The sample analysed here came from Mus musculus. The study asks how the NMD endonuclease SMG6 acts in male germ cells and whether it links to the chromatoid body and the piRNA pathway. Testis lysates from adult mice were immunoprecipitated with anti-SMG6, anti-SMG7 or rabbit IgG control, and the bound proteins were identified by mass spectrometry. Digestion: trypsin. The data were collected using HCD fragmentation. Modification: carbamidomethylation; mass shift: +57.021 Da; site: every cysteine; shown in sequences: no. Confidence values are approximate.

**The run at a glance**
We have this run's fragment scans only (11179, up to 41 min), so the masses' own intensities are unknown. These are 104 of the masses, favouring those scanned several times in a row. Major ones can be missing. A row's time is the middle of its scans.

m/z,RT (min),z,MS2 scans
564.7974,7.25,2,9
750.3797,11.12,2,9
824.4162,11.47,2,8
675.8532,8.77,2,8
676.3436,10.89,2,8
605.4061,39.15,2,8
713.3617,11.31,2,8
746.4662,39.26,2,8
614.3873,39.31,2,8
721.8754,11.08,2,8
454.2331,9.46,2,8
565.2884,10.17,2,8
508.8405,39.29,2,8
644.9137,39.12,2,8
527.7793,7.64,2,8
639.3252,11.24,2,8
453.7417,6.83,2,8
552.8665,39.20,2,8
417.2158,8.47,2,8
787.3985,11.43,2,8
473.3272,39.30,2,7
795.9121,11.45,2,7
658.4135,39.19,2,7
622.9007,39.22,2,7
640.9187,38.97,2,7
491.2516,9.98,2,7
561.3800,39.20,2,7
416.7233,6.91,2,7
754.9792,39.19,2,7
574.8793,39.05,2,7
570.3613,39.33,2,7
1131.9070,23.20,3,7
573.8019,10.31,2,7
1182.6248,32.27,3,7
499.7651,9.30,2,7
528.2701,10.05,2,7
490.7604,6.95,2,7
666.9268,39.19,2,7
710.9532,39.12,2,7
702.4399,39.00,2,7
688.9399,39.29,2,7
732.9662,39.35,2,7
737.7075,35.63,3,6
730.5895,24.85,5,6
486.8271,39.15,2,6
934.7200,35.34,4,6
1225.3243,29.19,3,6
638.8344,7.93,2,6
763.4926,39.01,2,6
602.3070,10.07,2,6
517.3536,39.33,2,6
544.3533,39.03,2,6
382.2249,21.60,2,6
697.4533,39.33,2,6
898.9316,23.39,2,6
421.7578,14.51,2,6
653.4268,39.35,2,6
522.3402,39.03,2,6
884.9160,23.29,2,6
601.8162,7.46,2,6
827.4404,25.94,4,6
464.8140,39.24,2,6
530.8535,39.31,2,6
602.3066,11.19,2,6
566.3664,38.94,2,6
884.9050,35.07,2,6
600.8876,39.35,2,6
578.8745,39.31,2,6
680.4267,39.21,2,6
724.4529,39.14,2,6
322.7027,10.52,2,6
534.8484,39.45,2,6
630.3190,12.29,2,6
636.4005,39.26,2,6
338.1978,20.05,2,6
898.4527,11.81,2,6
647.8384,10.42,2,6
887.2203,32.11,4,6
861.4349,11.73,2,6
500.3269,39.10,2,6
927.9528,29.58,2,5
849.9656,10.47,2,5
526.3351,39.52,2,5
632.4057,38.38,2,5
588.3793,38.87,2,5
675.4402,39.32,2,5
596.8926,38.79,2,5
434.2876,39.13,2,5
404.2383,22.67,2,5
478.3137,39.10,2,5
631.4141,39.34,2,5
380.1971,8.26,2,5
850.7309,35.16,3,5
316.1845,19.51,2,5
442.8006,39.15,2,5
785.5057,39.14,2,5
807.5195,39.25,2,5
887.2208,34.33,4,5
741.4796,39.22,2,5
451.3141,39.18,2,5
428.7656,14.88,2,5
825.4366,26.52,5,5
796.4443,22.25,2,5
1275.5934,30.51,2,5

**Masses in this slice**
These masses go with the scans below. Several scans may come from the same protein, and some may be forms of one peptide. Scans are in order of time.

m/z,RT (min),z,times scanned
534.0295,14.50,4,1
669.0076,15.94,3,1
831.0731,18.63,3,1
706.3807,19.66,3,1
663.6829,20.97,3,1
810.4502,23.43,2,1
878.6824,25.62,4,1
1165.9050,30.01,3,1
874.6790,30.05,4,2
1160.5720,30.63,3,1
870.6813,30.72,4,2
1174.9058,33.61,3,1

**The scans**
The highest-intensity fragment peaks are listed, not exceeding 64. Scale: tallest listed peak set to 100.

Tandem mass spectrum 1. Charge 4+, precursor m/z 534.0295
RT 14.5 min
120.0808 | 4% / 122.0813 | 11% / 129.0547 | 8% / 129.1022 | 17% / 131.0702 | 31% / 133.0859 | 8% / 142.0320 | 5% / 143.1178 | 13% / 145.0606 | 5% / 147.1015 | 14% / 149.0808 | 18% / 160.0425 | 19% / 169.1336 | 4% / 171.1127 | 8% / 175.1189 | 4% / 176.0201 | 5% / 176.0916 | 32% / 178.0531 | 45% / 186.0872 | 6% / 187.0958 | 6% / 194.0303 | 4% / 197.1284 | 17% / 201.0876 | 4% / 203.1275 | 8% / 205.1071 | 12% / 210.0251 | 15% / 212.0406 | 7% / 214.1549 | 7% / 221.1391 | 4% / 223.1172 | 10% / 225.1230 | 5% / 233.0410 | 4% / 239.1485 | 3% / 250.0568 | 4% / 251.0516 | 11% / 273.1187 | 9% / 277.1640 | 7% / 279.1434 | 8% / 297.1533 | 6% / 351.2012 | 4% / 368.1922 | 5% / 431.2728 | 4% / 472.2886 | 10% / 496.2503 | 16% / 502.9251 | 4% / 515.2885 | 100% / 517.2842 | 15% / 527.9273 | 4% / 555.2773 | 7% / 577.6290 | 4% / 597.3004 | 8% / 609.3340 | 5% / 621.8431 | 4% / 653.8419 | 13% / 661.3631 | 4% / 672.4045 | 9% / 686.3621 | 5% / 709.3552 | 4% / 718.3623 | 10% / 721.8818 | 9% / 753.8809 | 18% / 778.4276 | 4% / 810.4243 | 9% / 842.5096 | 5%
Annotation: 129.1022 is y1-H2O, 214.1549 is a2, 225.1230 is b2-NH3, 368.1922 is b4-H2O, 431.2728 is y3, 496.2503 is b5-H2O, 502.9251 is y12+++, 597.3004 is y9++, 609.3340 is b6-H2O, 621.8431 is y10-CH4SO++, 653.8419 is y10++, 661.3631 is y5, 686.3621 is y11-CH4SO++, 709.3552 is y11-H2O++, 718.3623 is y11++, 721.8818 is y12-CH4SO++, 753.8809 is y12++, 778.4276 is y13-CH4SO++, 810.4243 is y13++
Best candidate: QLSGQLAELKEQM(ox)TEQRK
Reliability: 90%
Next best: none close
Source protein: Inositol 1,4,5-trisphosphate-gated calcium channel ITPR2 (Itpr2, Q9Z329)

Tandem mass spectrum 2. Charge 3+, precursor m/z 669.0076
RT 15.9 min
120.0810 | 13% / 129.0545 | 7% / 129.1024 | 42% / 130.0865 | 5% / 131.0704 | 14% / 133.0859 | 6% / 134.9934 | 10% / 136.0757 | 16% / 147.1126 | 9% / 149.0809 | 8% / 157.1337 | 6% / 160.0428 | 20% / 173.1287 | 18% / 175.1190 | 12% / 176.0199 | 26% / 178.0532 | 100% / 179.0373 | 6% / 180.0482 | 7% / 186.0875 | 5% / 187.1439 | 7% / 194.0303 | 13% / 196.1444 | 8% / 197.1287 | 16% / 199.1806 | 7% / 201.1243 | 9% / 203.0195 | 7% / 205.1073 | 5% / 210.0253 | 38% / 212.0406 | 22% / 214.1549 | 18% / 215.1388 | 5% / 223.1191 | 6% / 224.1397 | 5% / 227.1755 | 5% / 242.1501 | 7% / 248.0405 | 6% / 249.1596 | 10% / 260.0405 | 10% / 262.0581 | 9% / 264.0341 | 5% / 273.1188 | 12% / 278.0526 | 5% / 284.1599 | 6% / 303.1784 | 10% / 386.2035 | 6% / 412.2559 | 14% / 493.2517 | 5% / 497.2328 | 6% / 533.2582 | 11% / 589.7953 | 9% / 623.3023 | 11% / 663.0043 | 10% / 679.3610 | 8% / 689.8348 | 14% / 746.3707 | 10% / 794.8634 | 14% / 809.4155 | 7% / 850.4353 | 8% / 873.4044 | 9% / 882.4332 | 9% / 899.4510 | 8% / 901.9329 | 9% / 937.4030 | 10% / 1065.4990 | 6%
Compared with scan 1, this peptide measures about 128.09 Da lighter. Moved by the same mass, divided by the ion's charge: scan 1's y3 to 303.1784 (y2 here), y10++ to 589.7953 (y9++ here), y12++ to 689.8348 (y11++ here), y13++ to 746.3707 (y12++ here).
Annotation: 175.1190 is y1, 214.1549 is a2, 224.1397 is b2-H2O, 242.1501 is b2, 303.1784 is y2, 386.2035 is b4, 497.2328 is b5-NH3, 589.7953 is y9++, 663.0043 is precursor-H2O+++, 689.8348 is y11++, 746.3707 is y12++, 809.4155 is b8-H2O, 850.4353 is y15-CH4SO++, 873.4044 is y7-CH4SO, 882.4332 is y15++, 937.4030 is y7, 1065.4990 is y8
Best candidate: QLSGQLAELKEQM(ox)TEQR
Reliability: 99%
Next best: none close
Source protein: Inositol 1,4,5-trisphosphate-gated calcium channel ITPR2 (Itpr2, Q9Z329)

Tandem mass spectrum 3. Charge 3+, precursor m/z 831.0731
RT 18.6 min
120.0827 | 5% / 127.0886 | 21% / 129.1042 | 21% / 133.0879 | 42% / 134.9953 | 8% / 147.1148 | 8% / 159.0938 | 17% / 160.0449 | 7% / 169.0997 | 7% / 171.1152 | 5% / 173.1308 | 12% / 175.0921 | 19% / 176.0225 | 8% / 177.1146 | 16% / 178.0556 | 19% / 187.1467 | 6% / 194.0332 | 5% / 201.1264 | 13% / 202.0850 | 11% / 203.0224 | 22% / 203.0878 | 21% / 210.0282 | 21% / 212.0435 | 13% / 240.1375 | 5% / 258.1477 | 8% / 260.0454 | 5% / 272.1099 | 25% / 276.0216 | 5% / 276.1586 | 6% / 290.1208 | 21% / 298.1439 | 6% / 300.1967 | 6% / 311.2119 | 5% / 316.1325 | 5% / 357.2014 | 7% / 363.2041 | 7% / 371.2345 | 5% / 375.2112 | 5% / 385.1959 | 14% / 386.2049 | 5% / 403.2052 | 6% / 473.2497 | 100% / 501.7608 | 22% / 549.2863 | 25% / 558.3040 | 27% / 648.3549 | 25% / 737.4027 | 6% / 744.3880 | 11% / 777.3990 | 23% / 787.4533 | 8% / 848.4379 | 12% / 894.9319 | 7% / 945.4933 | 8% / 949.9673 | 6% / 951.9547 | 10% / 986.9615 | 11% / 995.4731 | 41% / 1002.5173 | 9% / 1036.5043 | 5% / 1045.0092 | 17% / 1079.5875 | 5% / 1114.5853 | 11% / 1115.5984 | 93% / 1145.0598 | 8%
Annotation: 129.1042 is y1-H2O, 147.1148 is y1, 175.0921 is a2, 203.0878 is b2, 258.1477 is y2-H2O, 272.1099 is b3-H2O, 276.1586 is y2, 290.1208 is b3, 300.1967 is int(SLV), 375.2112 is a4, 385.1959 is b4-H2O, 386.2049 is y3-H2O, 403.2052 is b4, 744.3880 is y12++, 787.4533 is y6, 894.9319 is y15++, 951.9547 is y16++, 986.9615 is y17-NH3++, 995.4731 is y17++, 1036.5043 is y18-NH3++, 1045.0092 is y18++, 1145.0598 is y20++
Best candidate: AMSLVSNEGDSEQNEIRNLQEK
Reliability: 90%
Next best: none close
Source protein: Inositol 1,4,5-trisphosphate-gated calcium channel ITPR2 (Itpr2, Q9Z329)

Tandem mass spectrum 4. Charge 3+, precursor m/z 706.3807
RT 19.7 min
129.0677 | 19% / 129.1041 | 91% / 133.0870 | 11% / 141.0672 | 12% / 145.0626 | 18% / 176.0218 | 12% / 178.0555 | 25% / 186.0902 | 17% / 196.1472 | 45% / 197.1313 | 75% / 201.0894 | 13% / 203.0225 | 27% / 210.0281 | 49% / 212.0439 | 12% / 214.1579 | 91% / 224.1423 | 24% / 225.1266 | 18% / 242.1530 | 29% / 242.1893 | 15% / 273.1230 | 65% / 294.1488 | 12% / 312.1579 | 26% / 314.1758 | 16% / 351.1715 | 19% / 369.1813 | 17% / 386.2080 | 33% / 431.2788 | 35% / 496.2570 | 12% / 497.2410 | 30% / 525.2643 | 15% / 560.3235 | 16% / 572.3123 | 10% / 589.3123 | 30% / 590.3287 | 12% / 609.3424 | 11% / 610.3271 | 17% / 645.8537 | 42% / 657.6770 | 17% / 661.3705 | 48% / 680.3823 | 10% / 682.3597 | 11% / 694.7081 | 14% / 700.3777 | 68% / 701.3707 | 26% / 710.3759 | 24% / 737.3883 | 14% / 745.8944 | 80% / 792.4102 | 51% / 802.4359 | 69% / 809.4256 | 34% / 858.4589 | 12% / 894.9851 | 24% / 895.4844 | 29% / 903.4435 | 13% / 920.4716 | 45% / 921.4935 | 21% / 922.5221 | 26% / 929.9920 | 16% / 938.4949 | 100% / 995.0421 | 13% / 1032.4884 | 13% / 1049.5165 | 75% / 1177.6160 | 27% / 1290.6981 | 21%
Compared with scan 1, this peptide measures about 15.97 Da lighter. Recurring here: scan 1's y3 and y5. Moved by the same mass, divided by the ion's charge: scan 1's y9++ to 589.3123, y10++ to 645.8537, y11++ to 710.3759, y12++ to 745.8944, y13++ to 802.4359.
Annotation: 129.1041 is y1-H2O, 145.0626 is int(SG), 186.0902 is int(GQ), 201.0894 is int(AE), 214.1579 is a2, 224.1423 is b2-H2O, 225.1266 is b2-NH3, 242.1530 is b2, 242.1893 is int(LK), 273.1230 is int(SGQ), 312.1579 is b3-NH3, 314.1758 is int(LAE), 369.1813 is b4-NH3, 386.2080 is b4, 431.2788 is y3, 496.2570 is b5-H2O, 497.2410 is b5-NH3, 525.2643 is y8++, 560.3235 is y4, 589.3123 is y9++, 590.3287 is b11-H2O++, 609.3424 is b6-H2O, 610.3271 is b6-NH3, 645.8537 is y10++, 661.3705 is y5, 680.3823 is b7-H2O, 700.3777 is precursor-H2O+++, 701.3707 is y11-H2O++, 710.3759 is y11++, 737.3883 is y12-NH3++, 745.8944 is y12++, 792.4102 is y6, 802.4359 is y13++, 809.4256 is b8-H2O, 894.9851 is y15++, 895.4844 is y15++ isotope, 903.4435 is y7-NH3, 920.4716 is y7, 938.4949 is y16++, 995.0421 is y17++, 1032.4884 is y8-NH3, 1049.5165 is y8, 1177.6160 is y9, 1290.6981 is y10
Best candidate: QLSGQLAELKEQMTEQRK
Reliability: 90%
Next best: none close
Source protein: Inositol 1,4,5-trisphosphate-gated calcium channel ITPR2 (Itpr2, Q9Z329)

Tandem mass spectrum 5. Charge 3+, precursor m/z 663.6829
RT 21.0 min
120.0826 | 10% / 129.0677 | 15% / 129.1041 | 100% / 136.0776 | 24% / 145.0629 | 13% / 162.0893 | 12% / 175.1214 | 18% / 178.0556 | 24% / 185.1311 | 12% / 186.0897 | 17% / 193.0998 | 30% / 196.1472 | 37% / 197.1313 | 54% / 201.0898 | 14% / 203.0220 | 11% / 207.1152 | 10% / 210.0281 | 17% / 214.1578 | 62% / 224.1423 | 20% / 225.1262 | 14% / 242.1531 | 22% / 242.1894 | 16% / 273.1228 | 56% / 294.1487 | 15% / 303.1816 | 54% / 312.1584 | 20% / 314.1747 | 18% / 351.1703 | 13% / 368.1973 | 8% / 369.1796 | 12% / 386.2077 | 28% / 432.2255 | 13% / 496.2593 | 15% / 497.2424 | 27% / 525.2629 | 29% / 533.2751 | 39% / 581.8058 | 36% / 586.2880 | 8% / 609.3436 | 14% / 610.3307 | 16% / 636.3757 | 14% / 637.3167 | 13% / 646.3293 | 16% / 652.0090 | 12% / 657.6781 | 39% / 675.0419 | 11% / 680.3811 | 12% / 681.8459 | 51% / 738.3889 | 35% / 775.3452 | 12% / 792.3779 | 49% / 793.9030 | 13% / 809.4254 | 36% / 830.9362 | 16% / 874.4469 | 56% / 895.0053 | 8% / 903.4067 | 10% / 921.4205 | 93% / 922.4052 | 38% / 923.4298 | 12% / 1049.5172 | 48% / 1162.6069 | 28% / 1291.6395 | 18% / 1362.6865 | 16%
Against scan 2, the neutral mass is about 15.97 Da lighter. Shared peaks include that scan's b2, b4, y1 and y2. Moved by the same mass, divided by the ion's charge: that scan's y7 to 921.4205, y8 to 1049.5172, y9++ to 581.8058, y11++ to 681.8459, y12++ to 738.3889.
Annotation: 145.0629 is int(SG), 175.1214 is y1, 185.1311 is int(LA), 186.0897 is int(GQ), 201.0898 is int(AE), 214.1578 is a2, 224.1423 is b2-H2O, 225.1262 is b2-NH3, 242.1531 is b2, 242.1894 is int(LK), 273.1228 is int(SGQ), 303.1816 is y2, 312.1584 is b3-NH3, 314.1747 is int(LAE), 368.1973 is b4-H2O, 369.1796 is b4-NH3, 386.2077 is b4, 432.2255 is y3, 496.2593 is b5-H2O, 497.2424 is b5-NH3, 525.2629 is y8++, 533.2751 is y4, 581.8058 is y9++, 609.3436 is b6-H2O, 610.3307 is b6-NH3, 637.3167 is y10-H2O++, 646.3293 is y10++, 657.6781 is precursor-H2O+++, 680.3811 is b7-H2O, 681.8459 is y11++, 738.3889 is y12++, 775.3452 is y6-NH3, 792.3779 is y6, 793.9030 is y13-NH3++, 809.4254 is b8-H2O, 830.9362 is y14++, 874.4469 is y15++, 903.4067 is y7-H2O, 921.4205 is y7, 1049.5172 is y8, 1162.6069 is y9, 1291.6395 is y10, 1362.6865 is y11
Best candidate: QLSGQLAELKEQMTEQR
Reliability: 90%
Next best: none close
Source protein: Inositol 1,4,5-trisphosphate-gated calcium channel ITPR2 (Itpr2, Q9Z329)

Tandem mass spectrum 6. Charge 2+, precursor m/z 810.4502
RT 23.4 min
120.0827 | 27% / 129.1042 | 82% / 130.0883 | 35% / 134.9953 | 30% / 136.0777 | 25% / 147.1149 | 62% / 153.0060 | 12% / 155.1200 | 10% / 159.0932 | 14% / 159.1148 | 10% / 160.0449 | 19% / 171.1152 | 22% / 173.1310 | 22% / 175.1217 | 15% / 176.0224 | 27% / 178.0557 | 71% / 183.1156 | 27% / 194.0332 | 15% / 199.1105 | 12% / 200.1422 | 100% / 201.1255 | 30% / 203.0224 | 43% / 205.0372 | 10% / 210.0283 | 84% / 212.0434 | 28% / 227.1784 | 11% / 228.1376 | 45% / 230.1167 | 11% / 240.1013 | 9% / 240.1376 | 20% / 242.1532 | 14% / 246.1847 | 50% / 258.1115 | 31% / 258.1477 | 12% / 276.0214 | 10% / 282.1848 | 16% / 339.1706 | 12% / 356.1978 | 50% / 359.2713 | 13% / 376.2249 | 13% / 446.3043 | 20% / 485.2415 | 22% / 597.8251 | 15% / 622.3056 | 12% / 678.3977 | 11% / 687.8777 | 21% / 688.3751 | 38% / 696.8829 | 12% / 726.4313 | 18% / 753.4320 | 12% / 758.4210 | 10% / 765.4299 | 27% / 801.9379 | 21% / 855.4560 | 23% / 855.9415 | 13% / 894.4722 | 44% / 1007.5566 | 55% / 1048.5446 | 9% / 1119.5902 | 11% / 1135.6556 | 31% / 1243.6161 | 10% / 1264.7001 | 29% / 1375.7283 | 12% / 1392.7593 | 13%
Annotation: 129.1042 is y1-H2O, 130.0883 is y1-NH3, 147.1149 is y1, 173.1310 is int(SL-CO), 183.1156 is int(SL-H2O), 200.1422 is a2, 201.1255 is int(SL), 228.1376 is b2, 230.1167 is int(QE-CO), 240.1013 is int(QE-H2O), 240.1376 is int(EK-H2O), 242.1532 is int(LQ), 246.1847 is y2, 258.1115 is int(QE), 258.1477 is int(EK), 339.1706 is b3-NH3, 356.1978 is b3, 359.2713 is y3, 446.3043 is y4, 485.2415 is b4, 622.3056 is b11-H2O++, 678.3977 is y6, 687.8777 is y12-H2O++, 688.3751 is y12-NH3++, 696.8829 is y12++, 726.4313 is b6, 753.4320 is y13++, 765.4299 is y7, 801.9379 is precursor-NH3++, 894.4722 is y8, 1007.5566 is y9, 1135.6556 is y10, 1243.6161 is b11-H2O, 1264.7001 is y11, 1375.7283 is y12-NH3, 1392.7593 is y12
Best candidate: NLQEKLESTMSLVK
Reliability: 90%
Next best: none close
Source protein: Inositol 1,4,5-trisphosphate-gated calcium channel ITPR2 (Itpr2, Q9Z329)

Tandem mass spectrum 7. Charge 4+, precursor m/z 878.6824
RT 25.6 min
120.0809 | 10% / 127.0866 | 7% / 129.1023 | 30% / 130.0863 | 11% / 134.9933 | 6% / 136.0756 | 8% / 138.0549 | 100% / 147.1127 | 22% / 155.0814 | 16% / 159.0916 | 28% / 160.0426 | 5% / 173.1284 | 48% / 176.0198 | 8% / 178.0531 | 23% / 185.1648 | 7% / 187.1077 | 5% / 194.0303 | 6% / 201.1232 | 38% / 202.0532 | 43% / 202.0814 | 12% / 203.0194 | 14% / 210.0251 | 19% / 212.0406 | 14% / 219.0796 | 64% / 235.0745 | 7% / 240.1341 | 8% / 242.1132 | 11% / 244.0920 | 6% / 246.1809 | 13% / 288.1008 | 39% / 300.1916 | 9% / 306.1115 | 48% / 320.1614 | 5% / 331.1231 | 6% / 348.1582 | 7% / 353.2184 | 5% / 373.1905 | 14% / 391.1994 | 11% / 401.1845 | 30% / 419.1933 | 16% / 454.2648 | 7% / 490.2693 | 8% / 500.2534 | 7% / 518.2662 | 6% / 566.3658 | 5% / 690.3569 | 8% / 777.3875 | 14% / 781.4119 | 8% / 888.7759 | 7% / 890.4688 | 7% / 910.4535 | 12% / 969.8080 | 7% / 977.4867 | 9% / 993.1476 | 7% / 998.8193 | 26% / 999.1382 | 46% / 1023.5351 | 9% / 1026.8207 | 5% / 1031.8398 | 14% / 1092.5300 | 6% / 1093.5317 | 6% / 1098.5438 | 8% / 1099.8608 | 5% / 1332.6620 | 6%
Annotation: 129.1023 is y1-H2O, 130.0863 is y1-NH3, 147.1127 is y1, 155.0814 is b2-CH4SO, 219.0796 is b2, 242.1132 is b3-CH4SO, 246.1809 is y2, 288.1008 is b3-H2O, 300.1916 is int(SLV), 306.1115 is b3, 331.1231 is int(SNE), 348.1582 is int(M(ox)SL), 391.1994 is a4, 401.1845 is b4-H2O, 419.1933 is b4, 454.2648 is b5-CH4SO, 490.2693 is a5, 500.2534 is b5-H2O, 518.2662 is b5, 781.4119 is y7, 888.7759 is y23+++, 910.4535 is y8, 969.8080 is y25+++, 998.8193 is y26+++, 1023.5351 is y9, 1031.8398 is y27+++, 1098.5438 is y29+++, 1332.6620 is y23++
Best candidate: AM(ox)SLVSNEGDSEQNEIRNLQEKLESTM(ox)SLVK
Reliability: 90%
Next best: none close
Source protein: Inositol 1,4,5-trisphosphate-gated calcium channel ITPR2 (Itpr2, Q9Z329)

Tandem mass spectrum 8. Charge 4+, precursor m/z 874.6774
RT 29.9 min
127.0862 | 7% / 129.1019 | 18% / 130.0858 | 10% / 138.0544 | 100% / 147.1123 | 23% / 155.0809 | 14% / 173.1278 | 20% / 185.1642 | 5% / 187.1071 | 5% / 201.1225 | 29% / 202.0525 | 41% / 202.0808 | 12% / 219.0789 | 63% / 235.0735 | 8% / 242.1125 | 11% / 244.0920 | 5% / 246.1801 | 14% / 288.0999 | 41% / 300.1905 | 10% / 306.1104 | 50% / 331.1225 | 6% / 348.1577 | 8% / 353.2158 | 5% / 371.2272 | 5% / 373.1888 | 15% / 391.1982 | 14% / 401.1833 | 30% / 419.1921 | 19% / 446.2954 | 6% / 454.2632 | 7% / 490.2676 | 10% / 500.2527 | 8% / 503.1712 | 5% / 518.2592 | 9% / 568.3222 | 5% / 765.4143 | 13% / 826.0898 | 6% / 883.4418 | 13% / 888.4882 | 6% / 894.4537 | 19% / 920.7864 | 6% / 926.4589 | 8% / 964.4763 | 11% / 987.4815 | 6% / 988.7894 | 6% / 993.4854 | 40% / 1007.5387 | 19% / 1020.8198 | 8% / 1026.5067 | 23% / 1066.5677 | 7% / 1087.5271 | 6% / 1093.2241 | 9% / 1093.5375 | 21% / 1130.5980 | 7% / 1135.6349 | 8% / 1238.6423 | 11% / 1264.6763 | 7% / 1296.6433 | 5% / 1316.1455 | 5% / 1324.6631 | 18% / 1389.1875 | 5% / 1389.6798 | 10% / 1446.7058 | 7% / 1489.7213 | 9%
Relative to scan 7, this peptide measures about 16.02 Da lighter. The peaks in common include that scan's b2, b3, b4, b5, y1 and y2. Moved by the same mass, divided by the ion's charge: that scan's y8 to 894.4537, y23++ to 1324.6631, y23+++ to 883.4418, y25+++ to 964.4763, y26+++ to 993.4854.
Annotation: 129.1019 is y1-H2O, 130.0858 is y1-NH3, 147.1123 is y1, 155.0809 is b2-CH4SO, 173.1278 is int(SL-CO), 187.1071 is int(VS), 201.1225 is int(SL), 202.0808 is int(SN), 219.0789 is b2, 235.0735 is int(M(ox)S), 242.1125 is b3-CH4SO, 244.0920 is int(NE), 246.1801 is y2, 288.0999 is b3-H2O, 300.1905 is int(SLV), 306.1104 is b3, 331.1225 is int(SNE), 348.1577 is int(M(ox)SL), 353.2158 is int(EKL-H2O), 371.2272 is int(EKL), 391.1982 is a4, 401.1833 is b4-H2O, 419.1921 is b4, 446.2954 is y4, 454.2632 is b5-CH4SO, 490.2676 is a5, 500.2527 is b5-H2O, 518.2592 is b5, 568.3222 is y10++, 765.4143 is y7, 826.0898 is y21+++, 883.4418 is y23+++, 888.4882 is y15++, 894.4537 is y8, 926.4589 is y24+++, 964.4763 is y25+++, 993.4854 is y26+++, 1007.5387 is y9, 1026.5067 is y27+++, 1066.5677 is y18++, 1093.2241 is y29+++, 1130.5980 is y19++, 1135.6349 is y10, 1238.6423 is y21++, 1264.6763 is y11, 1316.1455 is y23-NH3++, 1324.6631 is y23++, 1389.1875 is y24++, 1389.6798 is y24++ isotope, 1489.7213 is y26++
Best candidate: AM(ox)SLVSNEGDSEQNEIRNLQEKLESTMSLVK
Reliability: 99%
Next best: none close
Source protein: Inositol 1,4,5-trisphosphate-gated calcium channel ITPR2 (Itpr2, Q9Z329)

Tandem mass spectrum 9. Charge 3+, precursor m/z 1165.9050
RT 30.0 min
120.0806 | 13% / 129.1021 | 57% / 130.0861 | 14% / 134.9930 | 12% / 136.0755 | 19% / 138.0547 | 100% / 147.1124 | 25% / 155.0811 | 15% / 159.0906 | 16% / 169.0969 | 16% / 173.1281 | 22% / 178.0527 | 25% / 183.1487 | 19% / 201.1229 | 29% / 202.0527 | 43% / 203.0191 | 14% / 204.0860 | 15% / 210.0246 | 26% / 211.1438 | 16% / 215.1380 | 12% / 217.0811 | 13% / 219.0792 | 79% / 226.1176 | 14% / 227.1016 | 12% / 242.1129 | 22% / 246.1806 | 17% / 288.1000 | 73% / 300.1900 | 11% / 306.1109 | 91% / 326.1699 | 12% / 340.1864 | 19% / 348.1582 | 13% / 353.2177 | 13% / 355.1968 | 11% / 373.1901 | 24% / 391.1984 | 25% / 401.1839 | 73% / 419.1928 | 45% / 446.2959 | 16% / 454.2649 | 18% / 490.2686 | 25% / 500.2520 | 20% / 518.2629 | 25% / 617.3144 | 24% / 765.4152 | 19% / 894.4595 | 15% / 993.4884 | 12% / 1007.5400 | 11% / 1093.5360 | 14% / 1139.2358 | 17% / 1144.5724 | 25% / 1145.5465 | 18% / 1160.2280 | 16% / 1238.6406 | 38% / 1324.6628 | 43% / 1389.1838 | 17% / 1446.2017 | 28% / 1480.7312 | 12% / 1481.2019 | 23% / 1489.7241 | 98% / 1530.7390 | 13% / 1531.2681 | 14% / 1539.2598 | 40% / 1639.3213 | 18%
Same neutral mass as scan 8, at another charge and at about the same time. Recurring here: scan 8's y4, y7, y8, y9, y21++, y23++, y24++ and y26++.
Annotation: 129.1021 is y1-H2O, 130.0861 is y1-NH3, 147.1124 is y1, 155.0811 is b2-CH4SO, 173.1281 is int(SL-CO), 201.1229 is int(SL), 215.1380 is y4-NH3++, 217.0811 is int(SE), 219.0792 is b2, 242.1129 is b3-CH4SO, 246.1806 is y2, 288.1000 is b3-H2O, 300.1900 is int(SLV), 306.1109 is b3, 348.1582 is int(M(ox)SL), 355.1968 is b4-CH4SO, 391.1984 is a4, 401.1839 is b4-H2O, 419.1928 is b4, 446.2959 is y4, 454.2649 is b5-CH4SO, 490.2686 is a5, 500.2520 is b5-H2O, 518.2629 is b5, 765.4152 is y7, 894.4595 is y8, 1007.5400 is y9, 1144.5724 is precursor-CH4SO+++, 1160.2280 is precursor-NH3+++, 1238.6406 is y21++, 1324.6628 is y23++, 1389.1838 is y24++, 1446.2017 is y25++, 1481.2019 is y26-NH3++, 1489.7241 is y26++, 1530.7390 is y27-NH3++, 1539.2598 is y27++, 1639.3213 is y29++
Best candidate: AM(ox)SLVSNEGDSEQNEIRNLQEKLESTMSLVK
Reliability: 90%
Next best: none close
Source protein: Inositol 1,4,5-trisphosphate-gated calcium channel ITPR2 (Itpr2, Q9Z329)

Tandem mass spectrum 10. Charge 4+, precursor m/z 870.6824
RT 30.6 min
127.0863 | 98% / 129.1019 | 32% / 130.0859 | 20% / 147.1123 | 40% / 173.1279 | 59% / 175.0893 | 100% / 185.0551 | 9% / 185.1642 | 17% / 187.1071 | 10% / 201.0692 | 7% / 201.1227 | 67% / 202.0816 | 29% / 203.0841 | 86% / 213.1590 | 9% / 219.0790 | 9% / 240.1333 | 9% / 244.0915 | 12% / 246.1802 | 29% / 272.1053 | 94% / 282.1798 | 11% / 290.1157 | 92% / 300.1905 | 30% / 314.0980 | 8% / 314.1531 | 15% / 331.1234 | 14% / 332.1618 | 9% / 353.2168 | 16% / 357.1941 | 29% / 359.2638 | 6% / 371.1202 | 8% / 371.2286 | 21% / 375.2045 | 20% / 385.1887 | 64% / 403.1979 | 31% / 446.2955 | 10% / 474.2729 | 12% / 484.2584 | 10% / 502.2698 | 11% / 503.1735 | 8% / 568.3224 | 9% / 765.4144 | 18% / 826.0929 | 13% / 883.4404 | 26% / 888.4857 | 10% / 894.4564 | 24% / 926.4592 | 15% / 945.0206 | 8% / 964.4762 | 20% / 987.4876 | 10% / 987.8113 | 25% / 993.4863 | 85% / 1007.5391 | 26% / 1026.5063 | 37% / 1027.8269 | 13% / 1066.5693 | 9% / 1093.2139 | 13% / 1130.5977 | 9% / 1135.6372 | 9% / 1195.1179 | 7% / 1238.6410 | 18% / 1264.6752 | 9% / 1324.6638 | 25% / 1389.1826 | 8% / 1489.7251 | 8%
Against scan 8, this peptide measures about 15.98 Da lighter. Recurring here: that scan's y23+++, y24++, y24+++, y25+++, y26++, y26+++, y27+++ and y29+++. Moved by the same mass: that scan's b5 to 502.2698.
Annotation: 129.1019 is y1-H2O, 130.0859 is y1-NH3, 147.1123 is y1, 173.1279 is int(SL-CO), 175.0893 is a2, 185.1642 is int(LV-CO), 187.1071 is int(VS), 201.0692 is int(MS-H2O), 201.1227 is int(SL), 202.0816 is int(SN), 203.0841 is b2, 213.1590 is int(LV), 219.0790 is int(MS), 244.0915 is int(NE), 246.1802 is y2, 272.1053 is b3-H2O, 282.1798 is int(SLV-H2O), 290.1157 is b3, 300.1905 is int(SLV), 314.1531 is int(MSL-H2O), 331.1234 is int(SNE), 332.1618 is int(MSL), 353.2168 is int(EKL-H2O), 359.2638 is y3, 371.2286 is int(EKL), 375.2045 is a4, 385.1887 is b4-H2O, 403.1979 is b4, 446.2955 is y4, 474.2729 is a5, 484.2584 is b5-H2O, 502.2698 is b5, 568.3224 is y10++, 765.4144 is y7, 826.0929 is y21+++, 883.4404 is y23+++, 888.4857 is y15++, 894.4564 is y8, 926.4592 is y24+++, 945.0206 is y16++, 964.4762 is y25+++, 993.4863 is y26+++, 1007.5391 is y9, 1026.5063 is y27+++, 1066.5693 is y18++, 1093.2139 is y29+++, 1130.5977 is y19++, 1135.6372 is y10, 1195.1179 is y20++, 1238.6410 is y21++, 1264.6752 is y11, 1324.6638 is y23++, 1389.1826 is y24++, 1489.7251 is y26++
Best candidate: AMSLVSNEGDSEQNEIRNLQEKLESTMSLVK
Reliability: 99%
Next best: none close
Source protein: Inositol 1,4,5-trisphosphate-gated calcium channel ITPR2 (Itpr2, Q9Z329)

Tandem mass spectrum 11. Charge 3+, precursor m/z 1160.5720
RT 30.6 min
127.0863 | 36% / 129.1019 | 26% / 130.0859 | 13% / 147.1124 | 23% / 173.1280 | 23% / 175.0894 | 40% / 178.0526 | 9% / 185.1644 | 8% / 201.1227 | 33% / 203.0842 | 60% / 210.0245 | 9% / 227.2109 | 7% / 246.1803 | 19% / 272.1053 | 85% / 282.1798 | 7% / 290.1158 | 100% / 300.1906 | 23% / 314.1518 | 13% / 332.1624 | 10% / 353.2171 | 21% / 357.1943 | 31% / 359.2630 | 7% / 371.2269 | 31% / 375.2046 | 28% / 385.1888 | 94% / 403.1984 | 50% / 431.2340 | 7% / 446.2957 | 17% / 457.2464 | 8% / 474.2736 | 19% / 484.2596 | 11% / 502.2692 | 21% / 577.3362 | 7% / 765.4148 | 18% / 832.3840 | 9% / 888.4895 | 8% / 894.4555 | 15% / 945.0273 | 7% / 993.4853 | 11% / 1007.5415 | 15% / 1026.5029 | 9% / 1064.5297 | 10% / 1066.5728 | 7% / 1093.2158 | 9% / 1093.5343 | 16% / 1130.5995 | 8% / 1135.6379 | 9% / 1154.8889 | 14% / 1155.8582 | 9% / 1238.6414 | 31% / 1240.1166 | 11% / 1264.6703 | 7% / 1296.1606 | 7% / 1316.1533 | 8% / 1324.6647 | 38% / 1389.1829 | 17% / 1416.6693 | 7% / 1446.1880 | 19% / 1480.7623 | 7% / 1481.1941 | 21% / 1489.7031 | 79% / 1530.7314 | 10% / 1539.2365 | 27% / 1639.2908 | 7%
Same neutral mass as scan 10, at another charge and at about the same time. Recurring here: scan 10's y16++, y18++, y19++, y21++, y23++, y24++, y26++ and y29+++.
Annotation: 129.1019 is y1-H2O, 130.0859 is y1-NH3, 147.1124 is y1, 173.1280 is int(SL-CO), 175.0894 is a2, 201.1227 is int(SL), 203.0842 is b2, 246.1803 is y2, 272.1053 is b3-H2O, 282.1798 is int(SLV-H2O), 290.1158 is b3, 300.1906 is int(SLV), 314.1518 is int(MSL-H2O), 332.1624 is int(MSL), 353.2171 is int(EKL-H2O), 359.2630 is y3, 371.2269 is int(EKL), 375.2046 is a4, 385.1888 is b4-H2O, 403.1984 is b4, 431.2340 is int(MSLV), 446.2957 is y4, 474.2736 is a5, 484.2596 is b5-H2O, 502.2692 is b5, 577.3362 is y5, 765.4148 is y7, 832.3840 is b8, 888.4895 is y15++, 894.4555 is y8, 945.0273 is y16++, 1007.5415 is y9, 1066.5728 is y18++, 1093.2158 is y29+++, 1130.5995 is y19++, 1135.6379 is y10, 1154.8889 is precursor-NH3+++, 1238.6414 is y21++, 1264.6703 is y11, 1296.1606 is y22++, 1316.1533 is y23-NH3++, 1324.6647 is y23++, 1389.1829 is y24++, 1446.1880 is y25++, 1481.1941 is y26-NH3++, 1489.7031 is y26++, 1530.7314 is y27-NH3++, 1539.2365 is y27++, 1639.2908 is y29++
Best candidate: AMSLVSNEGDSEQNEIRNLQEKLESTMSLVK
Reliability: 99%
Next best: none close
Source protein: Inositol 1,4,5-trisphosphate-gated calcium channel ITPR2 (Itpr2, Q9Z329)

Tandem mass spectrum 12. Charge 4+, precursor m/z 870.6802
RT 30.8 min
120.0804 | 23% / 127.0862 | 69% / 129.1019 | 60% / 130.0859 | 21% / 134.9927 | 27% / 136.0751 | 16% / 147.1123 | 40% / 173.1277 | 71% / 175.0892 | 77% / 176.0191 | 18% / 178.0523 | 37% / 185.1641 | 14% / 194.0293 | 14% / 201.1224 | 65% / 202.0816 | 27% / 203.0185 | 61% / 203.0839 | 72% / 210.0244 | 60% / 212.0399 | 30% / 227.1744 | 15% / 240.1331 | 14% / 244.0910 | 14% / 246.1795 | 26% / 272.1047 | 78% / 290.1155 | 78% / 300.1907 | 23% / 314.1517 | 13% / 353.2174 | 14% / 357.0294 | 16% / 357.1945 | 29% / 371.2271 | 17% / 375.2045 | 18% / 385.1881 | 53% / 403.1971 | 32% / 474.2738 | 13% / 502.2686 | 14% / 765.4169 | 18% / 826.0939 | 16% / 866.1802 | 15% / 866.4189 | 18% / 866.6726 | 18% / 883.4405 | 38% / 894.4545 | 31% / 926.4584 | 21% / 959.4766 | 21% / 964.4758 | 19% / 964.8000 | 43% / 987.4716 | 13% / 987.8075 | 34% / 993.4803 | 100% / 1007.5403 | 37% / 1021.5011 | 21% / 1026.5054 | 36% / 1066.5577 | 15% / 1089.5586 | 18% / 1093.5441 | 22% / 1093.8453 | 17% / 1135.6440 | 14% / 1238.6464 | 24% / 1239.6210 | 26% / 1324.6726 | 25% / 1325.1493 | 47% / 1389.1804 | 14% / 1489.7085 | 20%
Same neutral mass as scan 11, in a different charge state and at about the same time. Recurring here: scan 11's y8, y9, y10, y18++, y21++, y23++, y24++ and y26++.
Annotation: 129.1019 is y1-H2O, 130.0859 is y1-NH3, 147.1123 is y1, 173.1277 is int(SL-CO), 175.0892 is a2, 201.1224 is int(SL), 202.0816 is int(SN), 203.0839 is b2, 244.0910 is int(NE), 246.1795 is y2, 272.1047 is b3-H2O, 290.1155 is b3, 300.1907 is int(SLV), 353.2174 is int(EKL-H2O), 371.2271 is int(EKL), 375.2045 is a4, 385.1881 is b4-H2O, 403.1971 is b4, 474.2738 is a5, 502.2686 is b5, 765.4169 is y7, 826.0939 is y21+++, 866.1802 is precursor-H2O++++, 866.4189 is precursor-NH3++++, 866.6726 is precursor-NH3++++ isotope, 883.4405 is y23+++, 894.4545 is y8, 926.4584 is y24+++, 964.4758 is y25+++, 993.4803 is y26+++, 1007.5403 is y9, 1026.5054 is y27+++, 1066.5577 is y18++, 1135.6440 is y10, 1238.6464 is y21++, 1324.6726 is y23++, 1389.1804 is y24++, 1489.7085 is y26++
Best candidate: AMSLVSNEGDSEQNEIRNLQEKLESTMSLVK
Reliability: 99%
Next best: none close
Source protein: Inositol 1,4,5-trisphosphate-gated calcium channel ITPR2 (Itpr2, Q9Z329)

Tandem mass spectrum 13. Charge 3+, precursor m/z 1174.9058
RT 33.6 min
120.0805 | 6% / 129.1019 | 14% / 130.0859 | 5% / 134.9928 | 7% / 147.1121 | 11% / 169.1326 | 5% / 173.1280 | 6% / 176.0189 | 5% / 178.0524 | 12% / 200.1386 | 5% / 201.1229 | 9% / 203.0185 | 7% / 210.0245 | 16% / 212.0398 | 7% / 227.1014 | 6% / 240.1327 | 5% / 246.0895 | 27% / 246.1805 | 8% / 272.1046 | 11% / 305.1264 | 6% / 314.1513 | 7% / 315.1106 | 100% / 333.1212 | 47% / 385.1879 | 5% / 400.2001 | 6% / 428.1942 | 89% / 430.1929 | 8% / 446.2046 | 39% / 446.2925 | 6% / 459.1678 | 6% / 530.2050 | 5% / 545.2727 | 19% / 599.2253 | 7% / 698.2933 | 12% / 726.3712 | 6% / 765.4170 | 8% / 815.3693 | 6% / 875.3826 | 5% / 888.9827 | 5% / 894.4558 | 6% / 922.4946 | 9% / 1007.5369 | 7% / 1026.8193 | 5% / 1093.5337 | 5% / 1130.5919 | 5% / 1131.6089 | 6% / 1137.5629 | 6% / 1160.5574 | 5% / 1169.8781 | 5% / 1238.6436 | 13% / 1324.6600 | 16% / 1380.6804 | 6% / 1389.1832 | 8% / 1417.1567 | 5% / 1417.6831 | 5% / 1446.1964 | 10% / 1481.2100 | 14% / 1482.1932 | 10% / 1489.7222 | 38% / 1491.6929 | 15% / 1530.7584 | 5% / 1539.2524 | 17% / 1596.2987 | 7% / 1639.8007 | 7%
Relative to scan 10, the neutral mass is about 43.00 Da heavier. Shared peaks include that scan's y7, y8, y9, y19++, y21++, y23++, y24++ and y26++. Moved by the same mass: that scan's b4 to 446.2046, b5 to 545.2727.
Annotation: 129.1019 is y1-H2O, 130.0859 is y1-NH3, 147.1121 is y1, 173.1280 is int(SL-CO), 201.1229 is int(SL), 246.0895 is b2, 246.1805 is y2, 305.1264 is a3, 315.1106 is b3-H2O, 333.1212 is b3, 428.1942 is b4-H2O, 430.1929 is int(VSNE), 446.2046 is b4, 446.2925 is y4, 545.2727 is b5, 765.4170 is y7, 875.3826 is b8, 894.4558 is y8, 1007.5369 is y9, 1130.5919 is y19++, 1238.6436 is y21++, 1324.6600 is y23++, 1380.6804 is y24-NH3++, 1389.1832 is y24++, 1446.1964 is y25++, 1481.2100 is y26-NH3++, 1489.7222 is y26++, 1539.2524 is y27++
Best candidate: (carb)-AMSLVSNEGDSEQNEIRNLQEKLESTMSLVK
Reliability: 90%
Next best: none close
Source protein: Inositol 1,4,5-trisphosphate-gated calcium channel ITPR2 (Itpr2, Q9Z329)

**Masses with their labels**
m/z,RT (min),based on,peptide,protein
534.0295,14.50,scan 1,QLSGQLAELKEQM(ox)TEQRK,Itpr2
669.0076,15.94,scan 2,QLSGQLAELKEQM(ox)TEQR,Itpr2
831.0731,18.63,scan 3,AMSLVSNEGDSEQNEIRNLQEK,Itpr2
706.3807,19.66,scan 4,QLSGQLAELKEQMTEQRK,Itpr2
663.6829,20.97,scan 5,QLSGQLAELKEQMTEQR,Itpr2
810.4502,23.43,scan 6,NLQEKLESTMSLVK,Itpr2
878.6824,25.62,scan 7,AM(ox)SLVSNEGDSEQNEIRNLQEKLESTM(ox)SLVK,Itpr2
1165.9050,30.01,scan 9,AM(ox)SLVSNEGDSEQNEIRNLQEKLESTMSLVK,Itpr2
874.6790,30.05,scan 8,AM(ox)SLVSNEGDSEQNEIRNLQEKLESTMSLVK,Itpr2
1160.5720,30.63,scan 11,AMSLVSNEGDSEQNEIRNLQEKLESTMSLVK,Itpr2
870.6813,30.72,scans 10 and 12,AMSLVSNEGDSEQNEIRNLQEKLESTMSLVK,Itpr2
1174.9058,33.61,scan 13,(carb)-AMSLVSNEGDSEQNEIRNLQEKLESTMSLVK,Itpr2

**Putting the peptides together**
- Scans 1, 2, 3, 4, 5, 6, 7, 8, 9, 10, 11, 12 and 13: 5 peptides of Inositol 1,4,5-trisphosphate-gated calcium channel ITPR2 (Itpr2, Q9Z329). These scans cover residues 2631-2679 of its 2701 residues.